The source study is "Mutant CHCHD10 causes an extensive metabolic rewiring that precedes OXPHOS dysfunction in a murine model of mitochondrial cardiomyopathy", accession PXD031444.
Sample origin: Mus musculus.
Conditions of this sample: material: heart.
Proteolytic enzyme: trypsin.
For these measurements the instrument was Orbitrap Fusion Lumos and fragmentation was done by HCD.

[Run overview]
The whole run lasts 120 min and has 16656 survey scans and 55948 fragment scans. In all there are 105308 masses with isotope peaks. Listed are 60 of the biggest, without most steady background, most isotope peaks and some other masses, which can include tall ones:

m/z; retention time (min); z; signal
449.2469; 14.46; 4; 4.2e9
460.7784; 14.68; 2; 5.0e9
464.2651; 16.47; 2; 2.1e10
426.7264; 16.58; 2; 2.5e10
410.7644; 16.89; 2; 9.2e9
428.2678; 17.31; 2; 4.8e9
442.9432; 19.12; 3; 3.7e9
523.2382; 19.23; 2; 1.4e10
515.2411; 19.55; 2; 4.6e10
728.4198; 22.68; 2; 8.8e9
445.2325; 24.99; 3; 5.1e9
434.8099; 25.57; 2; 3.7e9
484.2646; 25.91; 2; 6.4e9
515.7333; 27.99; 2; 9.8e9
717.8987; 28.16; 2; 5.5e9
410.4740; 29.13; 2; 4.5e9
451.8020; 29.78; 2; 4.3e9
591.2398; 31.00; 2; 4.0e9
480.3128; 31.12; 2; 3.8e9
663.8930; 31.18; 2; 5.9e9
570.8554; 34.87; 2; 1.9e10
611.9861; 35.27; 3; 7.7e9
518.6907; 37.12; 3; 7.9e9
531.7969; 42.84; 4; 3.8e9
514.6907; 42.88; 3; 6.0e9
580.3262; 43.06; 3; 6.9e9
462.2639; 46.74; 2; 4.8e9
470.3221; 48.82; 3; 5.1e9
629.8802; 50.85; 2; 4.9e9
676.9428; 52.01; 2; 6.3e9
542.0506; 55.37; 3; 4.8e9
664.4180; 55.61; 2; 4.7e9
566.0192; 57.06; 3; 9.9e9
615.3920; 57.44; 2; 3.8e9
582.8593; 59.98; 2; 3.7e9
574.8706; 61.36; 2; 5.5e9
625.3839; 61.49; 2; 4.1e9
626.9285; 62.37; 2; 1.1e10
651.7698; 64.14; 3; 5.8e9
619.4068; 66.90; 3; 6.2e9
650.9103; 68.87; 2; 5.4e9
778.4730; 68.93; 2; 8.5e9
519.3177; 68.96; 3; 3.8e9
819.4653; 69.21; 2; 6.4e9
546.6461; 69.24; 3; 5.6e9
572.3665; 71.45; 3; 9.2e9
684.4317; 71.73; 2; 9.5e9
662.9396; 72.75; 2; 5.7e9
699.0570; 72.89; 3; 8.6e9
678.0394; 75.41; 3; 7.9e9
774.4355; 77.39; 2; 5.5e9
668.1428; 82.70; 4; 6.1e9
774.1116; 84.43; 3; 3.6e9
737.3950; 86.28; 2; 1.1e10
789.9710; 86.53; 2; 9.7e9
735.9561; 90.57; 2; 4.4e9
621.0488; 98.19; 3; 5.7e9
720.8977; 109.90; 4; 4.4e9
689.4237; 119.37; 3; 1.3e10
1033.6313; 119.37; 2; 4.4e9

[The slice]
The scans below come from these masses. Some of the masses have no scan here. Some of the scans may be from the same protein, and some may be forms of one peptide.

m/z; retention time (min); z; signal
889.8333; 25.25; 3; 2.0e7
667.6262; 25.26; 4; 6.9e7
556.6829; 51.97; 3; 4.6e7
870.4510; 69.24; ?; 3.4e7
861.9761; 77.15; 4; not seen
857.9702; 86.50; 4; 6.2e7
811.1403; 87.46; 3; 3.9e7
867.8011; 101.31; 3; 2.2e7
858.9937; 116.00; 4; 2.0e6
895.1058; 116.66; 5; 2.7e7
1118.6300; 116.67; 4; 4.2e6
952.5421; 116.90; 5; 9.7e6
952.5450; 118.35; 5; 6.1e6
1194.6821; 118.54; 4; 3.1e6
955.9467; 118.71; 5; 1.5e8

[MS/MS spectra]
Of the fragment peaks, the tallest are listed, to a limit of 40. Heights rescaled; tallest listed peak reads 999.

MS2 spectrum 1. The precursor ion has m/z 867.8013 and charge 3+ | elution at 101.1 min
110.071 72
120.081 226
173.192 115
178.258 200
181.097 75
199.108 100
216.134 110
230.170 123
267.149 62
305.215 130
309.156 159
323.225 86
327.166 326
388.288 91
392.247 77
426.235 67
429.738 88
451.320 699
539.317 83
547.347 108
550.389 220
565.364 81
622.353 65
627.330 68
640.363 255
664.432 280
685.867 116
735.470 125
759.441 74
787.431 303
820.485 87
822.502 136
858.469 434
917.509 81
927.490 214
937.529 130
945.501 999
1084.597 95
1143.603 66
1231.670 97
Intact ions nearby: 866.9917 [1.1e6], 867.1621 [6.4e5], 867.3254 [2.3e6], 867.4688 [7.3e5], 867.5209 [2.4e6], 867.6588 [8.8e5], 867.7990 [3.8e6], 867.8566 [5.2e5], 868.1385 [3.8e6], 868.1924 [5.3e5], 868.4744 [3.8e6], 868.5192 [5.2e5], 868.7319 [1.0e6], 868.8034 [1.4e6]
Plausible peptides:
#1 [TMTpro]-SFTFASPTQVFFDSANVK[TMTpro] - 99%
Labelled peaks:
120.081  imm F
181.097  int(PT-H2O)
199.108  int(PT)
305.215  cleaved tag
309.156  int(PTQ-H2O)
327.166  int(PTQ)
392.247  b1
426.235  int(PTQV)
451.320  y1
539.317  b2
550.389  y2
622.353  b3-H2O
640.363  b3
664.432  y3
735.470  y4
759.441  a4
787.431  b4
822.502  y5
858.469  b5
917.509  a6
927.490  b6-H2O
937.529  y6
945.501  b6
1084.597  y7
1143.603  b8
1231.670  y8

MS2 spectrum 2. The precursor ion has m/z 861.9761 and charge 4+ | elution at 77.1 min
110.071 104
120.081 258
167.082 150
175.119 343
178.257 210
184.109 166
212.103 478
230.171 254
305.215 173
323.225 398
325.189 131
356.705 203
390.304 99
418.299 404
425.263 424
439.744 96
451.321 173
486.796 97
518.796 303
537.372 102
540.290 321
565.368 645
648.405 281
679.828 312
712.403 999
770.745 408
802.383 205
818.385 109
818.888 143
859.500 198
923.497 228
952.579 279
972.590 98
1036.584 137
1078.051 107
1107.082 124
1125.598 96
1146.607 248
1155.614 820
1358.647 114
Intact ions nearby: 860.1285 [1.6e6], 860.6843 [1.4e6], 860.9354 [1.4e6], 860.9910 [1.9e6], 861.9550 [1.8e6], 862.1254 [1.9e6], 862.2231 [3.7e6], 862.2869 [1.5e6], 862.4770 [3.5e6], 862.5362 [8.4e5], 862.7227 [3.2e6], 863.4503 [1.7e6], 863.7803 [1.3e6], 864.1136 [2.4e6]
Plausible peptides:
#1 [TMTpro]-LFM[Oxidation]PNLVPPK[TMTpro]IPDGERVDFDDIHR - 90%
Labelled peaks:
110.071  imm H
120.081  imm F
175.119  y1
184.109  int(PN-CO)
212.103  int(PN)
305.215  cleaved tag
325.189  int(PNL)
390.304  a1
418.299  b1
425.263  y3
537.372  a2
540.290  y4
565.368  b2
648.405  b3-CH4SO
679.828  y11 2+
712.403  b3
770.745  y17 3+
802.383  y6
859.500  b5-CH4SO
923.497  b5
952.579  int(PPK[TMTpro]IPD)
972.590  b6-CH4SO
1036.584  b6
1107.082  y16 2+
1146.607  y17-H2O 2+
1155.614  y17 2+
1358.647  y11

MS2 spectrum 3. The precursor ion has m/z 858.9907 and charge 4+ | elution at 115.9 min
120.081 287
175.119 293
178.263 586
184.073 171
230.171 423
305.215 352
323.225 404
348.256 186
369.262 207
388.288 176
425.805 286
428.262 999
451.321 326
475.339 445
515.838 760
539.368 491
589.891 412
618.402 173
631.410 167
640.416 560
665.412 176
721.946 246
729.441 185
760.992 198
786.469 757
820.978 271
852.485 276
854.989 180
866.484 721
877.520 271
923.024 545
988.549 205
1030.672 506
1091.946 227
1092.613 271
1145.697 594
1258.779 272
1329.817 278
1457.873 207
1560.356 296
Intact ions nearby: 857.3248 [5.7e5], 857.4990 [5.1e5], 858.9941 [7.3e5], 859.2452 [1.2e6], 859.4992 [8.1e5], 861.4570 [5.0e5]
Plausible peptides:
#1 [TMTpro]-K[TMTpro]LVQTTYEC[Carbamidomethyl]LMQAIDAVK[TMTpro]PGVR - 90%
Labelled peaks:
175.119  y1
305.215  cleaved tag
369.262  b1 2+
425.805  b2 2+
428.262  y4
475.339  b3 2+
515.838  y7 2+
539.368  b4 2+
589.891  b5 2+
631.410  b6-H2O 2+
640.416  b6 2+
665.412  y10 2+
721.946  b7 2+
729.441  y11 2+
786.469  b8 2+
866.484  b9 2+
923.024  b10 2+
988.549  b11 2+
1030.672  y7
1145.697  y8
1258.779  y9
1329.817  y10
1457.873  y11

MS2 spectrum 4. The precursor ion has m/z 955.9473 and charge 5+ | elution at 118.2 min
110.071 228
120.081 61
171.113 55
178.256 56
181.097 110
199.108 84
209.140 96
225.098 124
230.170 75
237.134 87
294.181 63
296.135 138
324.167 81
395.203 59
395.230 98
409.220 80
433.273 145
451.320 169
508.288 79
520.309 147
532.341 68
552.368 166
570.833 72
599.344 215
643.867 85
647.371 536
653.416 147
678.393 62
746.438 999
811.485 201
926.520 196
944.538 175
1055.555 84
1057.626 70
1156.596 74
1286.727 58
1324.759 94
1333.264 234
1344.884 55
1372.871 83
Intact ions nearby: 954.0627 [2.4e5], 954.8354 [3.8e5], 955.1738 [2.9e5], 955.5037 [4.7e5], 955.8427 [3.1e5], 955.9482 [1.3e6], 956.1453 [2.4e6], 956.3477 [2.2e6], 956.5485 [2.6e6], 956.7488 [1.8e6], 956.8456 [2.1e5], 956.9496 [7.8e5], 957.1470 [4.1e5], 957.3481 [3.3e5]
Plausible peptides:
#1 [TMTpro]-QVDVPTLTGAFGILASHVPTLQVLRPGLVVVHTEDGTTTK[TMTpro] - 90%
Labelled peaks:
110.071  imm H
120.081  imm F
171.113  int(GI)
181.097  int(PT-H2O)
199.108  int(PT)
209.140  int(HV-CO)
225.098  int(SH)
237.134  int(HV)
296.135  int(ASH)
324.167  int(SHV)
395.203  int(ASHV)
409.220  int(LASH)
433.273  b1
451.320  y1
532.341  b2
552.368  y2
647.371  b3
653.416  y3
746.438  b4
811.485  y5
926.520  y6
944.538  b6
1055.555  y7
1057.626  b7
1156.596  y8
1286.727  b10
1324.759  y22-NH3 2+
1333.264  y22 2+

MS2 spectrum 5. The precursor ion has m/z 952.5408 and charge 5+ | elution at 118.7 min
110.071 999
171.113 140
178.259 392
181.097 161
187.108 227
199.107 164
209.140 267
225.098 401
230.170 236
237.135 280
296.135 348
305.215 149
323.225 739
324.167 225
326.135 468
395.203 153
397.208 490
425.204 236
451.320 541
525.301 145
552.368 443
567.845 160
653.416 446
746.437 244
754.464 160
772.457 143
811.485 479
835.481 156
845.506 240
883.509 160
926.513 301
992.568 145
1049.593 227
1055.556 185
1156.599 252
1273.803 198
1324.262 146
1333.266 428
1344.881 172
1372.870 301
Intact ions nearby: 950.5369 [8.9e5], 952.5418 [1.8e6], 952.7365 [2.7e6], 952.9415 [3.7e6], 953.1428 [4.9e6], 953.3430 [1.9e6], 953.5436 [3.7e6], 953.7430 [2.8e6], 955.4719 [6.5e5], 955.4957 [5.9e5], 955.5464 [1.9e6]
Plausible peptides: none found

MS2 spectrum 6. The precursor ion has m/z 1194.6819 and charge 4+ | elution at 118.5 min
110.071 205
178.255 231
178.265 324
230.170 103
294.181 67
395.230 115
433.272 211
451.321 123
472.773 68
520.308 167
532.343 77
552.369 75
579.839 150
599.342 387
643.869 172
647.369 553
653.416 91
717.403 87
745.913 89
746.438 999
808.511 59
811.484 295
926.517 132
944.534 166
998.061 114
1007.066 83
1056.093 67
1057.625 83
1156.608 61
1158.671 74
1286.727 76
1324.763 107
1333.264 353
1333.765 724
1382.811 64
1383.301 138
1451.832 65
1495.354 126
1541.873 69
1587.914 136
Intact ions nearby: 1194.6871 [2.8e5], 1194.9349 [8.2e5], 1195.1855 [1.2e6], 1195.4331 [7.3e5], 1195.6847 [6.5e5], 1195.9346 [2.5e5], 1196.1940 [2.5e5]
The same neutral mass as scan 4, at another charge and at about the same time. Shared peaks include scan 4's b10, y1, y2, y3, y5, y6, y8 and y22 2+.
Plausible peptides:
#1 [TMTpro]-QVDVPTLTGAFGILASHVPTLQVLRPGLVVVHTEDGTTTK[TMTpro] - 90%
Labelled peaks:
110.071  imm H
433.272  b1
451.321  y1
532.343  b2
552.369  y2
647.369  b3
653.416  y3
746.438  b4
811.484  y5
926.517  y6
944.534  b6
1056.093  b18 2+
1057.625  b7
1156.608  y8
1158.671  b8
1286.727  b10
1324.763  y22-NH3 2+
1333.264  y22 2+
1333.765  y22 2+ iso1
1382.811  y23 2+
1383.301  y23 2+ iso1

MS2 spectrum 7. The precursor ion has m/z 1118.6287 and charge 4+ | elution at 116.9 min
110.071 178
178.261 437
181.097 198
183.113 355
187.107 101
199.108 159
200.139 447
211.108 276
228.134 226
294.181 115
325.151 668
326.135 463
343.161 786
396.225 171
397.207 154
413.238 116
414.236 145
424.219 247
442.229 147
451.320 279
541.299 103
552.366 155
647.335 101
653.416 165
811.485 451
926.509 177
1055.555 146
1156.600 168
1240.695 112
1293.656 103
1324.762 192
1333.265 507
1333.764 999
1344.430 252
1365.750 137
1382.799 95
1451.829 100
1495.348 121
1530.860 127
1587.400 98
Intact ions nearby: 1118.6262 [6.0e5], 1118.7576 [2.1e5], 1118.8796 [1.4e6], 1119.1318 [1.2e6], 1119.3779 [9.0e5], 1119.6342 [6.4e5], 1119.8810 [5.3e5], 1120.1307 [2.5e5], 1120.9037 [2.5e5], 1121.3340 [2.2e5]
Compared with scan 6, this peptide measures about 304.21 Da lighter. Recurring here: scan 6's y1, y2, y3, y5, y6, y8, y22 2+ and y23 2+. Shifted by that mass: scan 6's b2 to 228.134, b3 to 343.161, b4 to 442.229.
Plausible peptides:
#1 QVDVPTLTGAFGILASHVPTLQVLRPGLVVVHTEDGTTTK[TMTpro] - 90%
Labelled peaks:
110.071  imm H
181.097  int(PT-H2O)
199.108  int(PT)
200.139  a2
211.108  b2-NH3
228.134  b2
325.151  b3-H2O
326.135  b3-NH3
343.161  b3
413.238  int(PTLT)
414.236  a4
424.219  b4-H2O
442.229  b4
451.320  y1
541.299  int(PTLTGA)
552.366  y2
647.335  y9 2+
653.416  y3
811.485  y5
926.509  y6
1055.555  y7
1156.600  y8
1293.656  y9
1333.265  y22 2+
1333.764  y22 2+ iso1
1382.799  y23 2+

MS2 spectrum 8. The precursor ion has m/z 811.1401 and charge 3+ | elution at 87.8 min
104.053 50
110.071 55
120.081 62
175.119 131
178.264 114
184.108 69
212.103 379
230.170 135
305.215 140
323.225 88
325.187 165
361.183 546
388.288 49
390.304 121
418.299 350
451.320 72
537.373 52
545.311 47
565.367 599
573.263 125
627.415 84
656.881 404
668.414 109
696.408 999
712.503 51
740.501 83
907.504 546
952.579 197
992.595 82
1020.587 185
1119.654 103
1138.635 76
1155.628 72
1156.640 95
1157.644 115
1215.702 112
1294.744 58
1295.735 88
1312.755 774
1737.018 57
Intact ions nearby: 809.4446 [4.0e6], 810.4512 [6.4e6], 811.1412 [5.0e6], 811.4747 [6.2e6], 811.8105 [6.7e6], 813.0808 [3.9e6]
Against scan 2, the neutral mass is about 1013.48 Da lighter. Recurring here: scan 2's b1, b2 and y1.
Plausible peptides:
#1 [TMTpro]-LFMPNLVPPK[TMTpro]IPDGER - 99%
Labelled peaks:
104.053  imm M
120.081  imm F
175.119  y1
184.108  int(PN-CO)
212.103  int(PN)
305.215  cleaved tag
325.187  int(PNL)
361.183  y3
390.304  a1
418.299  b1
537.373  a2
565.367  b2
573.263  y5
627.415  int(PPK[TMTpro])
656.881  y9 2+
668.414  a3
696.408  b3
740.501  int(PPK[TMTpro]I)
907.504  b5
952.579  int(PPK[TMTpro]IPD)
992.595  a6
1020.587  b6
1119.654  b7
1215.702  y8
1294.744  y9-H2O
1312.755  y9

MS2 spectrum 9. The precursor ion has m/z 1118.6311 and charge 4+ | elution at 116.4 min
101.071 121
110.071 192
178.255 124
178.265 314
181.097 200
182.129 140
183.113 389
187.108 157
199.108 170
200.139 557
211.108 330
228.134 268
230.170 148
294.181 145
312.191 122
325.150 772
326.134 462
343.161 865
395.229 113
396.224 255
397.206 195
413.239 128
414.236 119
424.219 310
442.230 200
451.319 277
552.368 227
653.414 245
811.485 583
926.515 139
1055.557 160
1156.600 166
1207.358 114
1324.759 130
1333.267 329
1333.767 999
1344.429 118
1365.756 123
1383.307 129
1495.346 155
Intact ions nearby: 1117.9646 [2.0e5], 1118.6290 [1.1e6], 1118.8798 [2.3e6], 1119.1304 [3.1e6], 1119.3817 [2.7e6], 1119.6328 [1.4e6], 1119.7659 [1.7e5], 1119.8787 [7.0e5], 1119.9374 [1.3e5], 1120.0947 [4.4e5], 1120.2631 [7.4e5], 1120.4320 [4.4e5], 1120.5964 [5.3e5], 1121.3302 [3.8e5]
The same precursor as scan 7. The peaks in common include scan 7's y1, y2, y3, y5, y6, y7, y8 and y22 2+.
Plausible peptides:
#1 QVDVPTLTGAFGILASHVPTLQVLRPGLVVVHTEDGTTTK[TMTpro] - 90%
Labelled peaks:
101.071  a1
110.071  imm H
181.097  int(PT-H2O)
199.108  int(PT)
200.139  a2
211.108  b2-NH3
228.134  b2
294.181  int(PTL-H2O)
312.191  int(PTL)
325.150  b3-H2O
326.134  b3-NH3
343.161  b3
413.239  int(PTLT)
414.236  a4
424.219  b4-H2O
442.230  b4
451.319  y1
552.368  y2
653.414  y3
811.485  y5
926.515  y6
1055.557  y7
1156.600  y8
1324.759  y22-NH3 2+
1333.267  y22 2+
1333.767  y22 2+ iso1

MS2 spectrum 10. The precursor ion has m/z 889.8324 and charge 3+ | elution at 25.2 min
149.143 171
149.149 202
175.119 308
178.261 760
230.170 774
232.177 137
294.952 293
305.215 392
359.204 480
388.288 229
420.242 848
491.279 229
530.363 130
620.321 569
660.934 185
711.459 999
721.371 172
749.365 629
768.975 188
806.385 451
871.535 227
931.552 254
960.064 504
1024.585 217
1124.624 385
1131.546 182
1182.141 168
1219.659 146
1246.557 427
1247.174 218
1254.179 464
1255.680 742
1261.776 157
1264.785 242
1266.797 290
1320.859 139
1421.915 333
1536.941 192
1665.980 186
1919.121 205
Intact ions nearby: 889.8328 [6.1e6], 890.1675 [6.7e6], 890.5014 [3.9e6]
Plausible peptides:
#1 [TMTpro]-DAEEGPVEDTK[TMTpro]PK[TMTpro]PSR - 99%
Labelled peaks:
175.119  y1
305.215  cleaved tag
359.204  y3
420.242  b1
491.279  b2
530.363  int(K[TMTpro]P)
620.321  b3
660.934  y6 2+
711.459  y7 2+
721.371  a4
749.365  b4
768.975  y8 2+
806.385  b5
871.535  y5-NH3
931.552  y11 2+
960.064  y12 2+
1024.585  y13 2+
1124.624  y15 2+
1131.546  b8
1320.859  y6
1421.915  y7
1536.941  y8
1665.980  y9
1919.121  y12

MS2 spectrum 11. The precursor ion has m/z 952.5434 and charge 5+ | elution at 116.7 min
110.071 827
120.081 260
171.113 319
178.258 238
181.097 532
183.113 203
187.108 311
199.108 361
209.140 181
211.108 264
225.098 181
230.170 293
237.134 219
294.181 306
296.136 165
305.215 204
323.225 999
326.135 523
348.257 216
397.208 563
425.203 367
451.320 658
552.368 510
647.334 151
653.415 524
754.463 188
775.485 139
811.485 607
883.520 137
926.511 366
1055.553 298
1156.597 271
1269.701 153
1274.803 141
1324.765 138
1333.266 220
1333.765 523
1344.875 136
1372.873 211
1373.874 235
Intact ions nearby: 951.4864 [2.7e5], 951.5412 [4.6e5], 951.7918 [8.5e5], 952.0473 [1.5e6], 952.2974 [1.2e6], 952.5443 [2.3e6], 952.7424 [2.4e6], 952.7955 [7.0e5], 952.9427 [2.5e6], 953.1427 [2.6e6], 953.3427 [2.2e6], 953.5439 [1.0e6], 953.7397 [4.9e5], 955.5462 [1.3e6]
Plausible peptides:
#1 [TMTpro]-Q[Ammonia-loss]VDVPTLTGAFGILASHVPTLQVLRPGLVVVHTEDGTTTK[TMTpro] - 30%
#2 another sequence or form - 70%
Labelled peaks:
110.071  imm H
120.081  imm F
296.136  int(ASH)
305.215  cleaved tag
451.320  y1
552.368  y2
647.334  y9 2+
653.415  y3
754.463  y4
811.485  y5
926.511  y6
1055.553  y7
1156.597  y8
1269.701  b10
1333.266  y22 2+
1333.765  y22 2+ iso1

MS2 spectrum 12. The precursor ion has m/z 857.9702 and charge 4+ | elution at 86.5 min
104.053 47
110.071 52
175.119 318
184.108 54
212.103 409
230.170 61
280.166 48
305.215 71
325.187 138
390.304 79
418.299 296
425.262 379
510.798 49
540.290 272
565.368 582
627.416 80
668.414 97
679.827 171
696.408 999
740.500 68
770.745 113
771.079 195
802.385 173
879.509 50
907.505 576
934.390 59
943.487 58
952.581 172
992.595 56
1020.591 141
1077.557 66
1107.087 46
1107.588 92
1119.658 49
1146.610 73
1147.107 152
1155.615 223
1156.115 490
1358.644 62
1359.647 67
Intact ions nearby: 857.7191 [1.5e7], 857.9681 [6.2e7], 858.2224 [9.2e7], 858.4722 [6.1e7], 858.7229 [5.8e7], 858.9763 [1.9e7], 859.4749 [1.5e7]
Against scan 2, the neutral mass is about 16.02 Da lighter. Recurring here: that scan's y3, y4, y6, y11, y11 2+, y16 2+, y17 2+ and y17 3+.
Plausible peptides:
#1 [TMTpro]-LFMPNLVPPK[TMTpro]IPDGERVDFDDIHR - 99%
Labelled peaks:
104.053  imm M
110.071  imm H
175.119  y1
184.108  int(PN-CO)
212.103  int(PN)
305.215  cleaved tag
325.187  int(PNL)
390.304  a1
418.299  b1
425.262  y3
540.290  y4
565.368  b2
627.416  int(PPK[TMTpro])
668.414  a3
679.827  y11 2+
696.408  b3
740.500  int(PPK[TMTpro]I)
770.745  y17 3+
771.079  y17 3+ iso1
802.385  y6
879.509  a5
907.505  b5
952.581  int(PPK[TMTpro]IPD)
992.595  a6
1020.591  b6
1107.087  y16 2+
1107.588  y16 2+ iso1
1119.658  b7
1146.610  y17-H2O 2+
1147.107  y17-NH3 2+
1155.615  y17 2+
1156.115  y17 2+ iso1
1358.644  y11
1359.647  y11 iso1

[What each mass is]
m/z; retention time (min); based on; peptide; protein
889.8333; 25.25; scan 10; [TMTpro]-DAEEGPVEDTK[TMTpro]PK[TMTpro]PSR; Tnnt2
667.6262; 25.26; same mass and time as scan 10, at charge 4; [TMTpro]-DAEEGPVEDTK[TMTpro]PK[TMTpro]PSR; Tnnt2
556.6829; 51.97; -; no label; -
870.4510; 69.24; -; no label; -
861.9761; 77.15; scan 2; [TMTpro]-LFM[Oxidation]PNLVPPK[TMTpro]IPDGERVDFDDIHR; Tnnt2
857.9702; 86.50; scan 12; [TMTpro]-LFMPNLVPPK[TMTpro]IPDGERVDFDDIHR; Tnnt2
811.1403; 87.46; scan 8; [TMTpro]-LFMPNLVPPK[TMTpro]IPDGER; Tnnt2
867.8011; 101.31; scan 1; [TMTpro]-SFTFASPTQVFFDSANVK[TMTpro]; Atp5f1d
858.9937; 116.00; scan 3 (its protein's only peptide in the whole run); [TMTpro]-K[TMTpro]LVQTTYEC[Carbamidomethyl]LMQAIDAVK[TMTpro]PGVR; Metap1 (rests on one peptide)
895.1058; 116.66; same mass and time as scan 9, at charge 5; QVDVPTLTGAFGILASHVPTLQVLRPGLVVVHTEDGTTTK[TMTpro]; Atp5f1d
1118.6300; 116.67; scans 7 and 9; QVDVPTLTGAFGILASHVPTLQVLRPGLVVVHTEDGTTTK[TMTpro]; Atp5f1d
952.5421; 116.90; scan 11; [TMTpro]-Q[Ammonia-loss]VDVPTLTGAFGILASHVPTLQVLRPGLVVVHTEDGTTTK[TMTpro] (only a guess); Atp5f1d, if the peptide is right
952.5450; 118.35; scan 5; no label; -
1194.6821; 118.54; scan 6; [TMTpro]-QVDVPTLTGAFGILASHVPTLQVLRPGLVVVHTEDGTTTK[TMTpro]; Atp5f1d
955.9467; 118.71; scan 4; [TMTpro]-QVDVPTLTGAFGILASHVPTLQVLRPGLVVVHTEDGTTTK[TMTpro]; Atp5f1d

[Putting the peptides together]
- Scans 1, 4, 6, 7 and 9: 2 peptides of ATP synthase F(1) complex subunit delta, mitochondrial (Atp5f1d, Q9D3D9). These scans cover residues 39-96 of its 168 residues. Scan 11 may belong here too.
- Scans 2, 8, 10 and 12: 3 peptides of Troponin T, cardiac muscle (Tnnt2, P50752). These scans cover residues 66-105 of its 301 residues.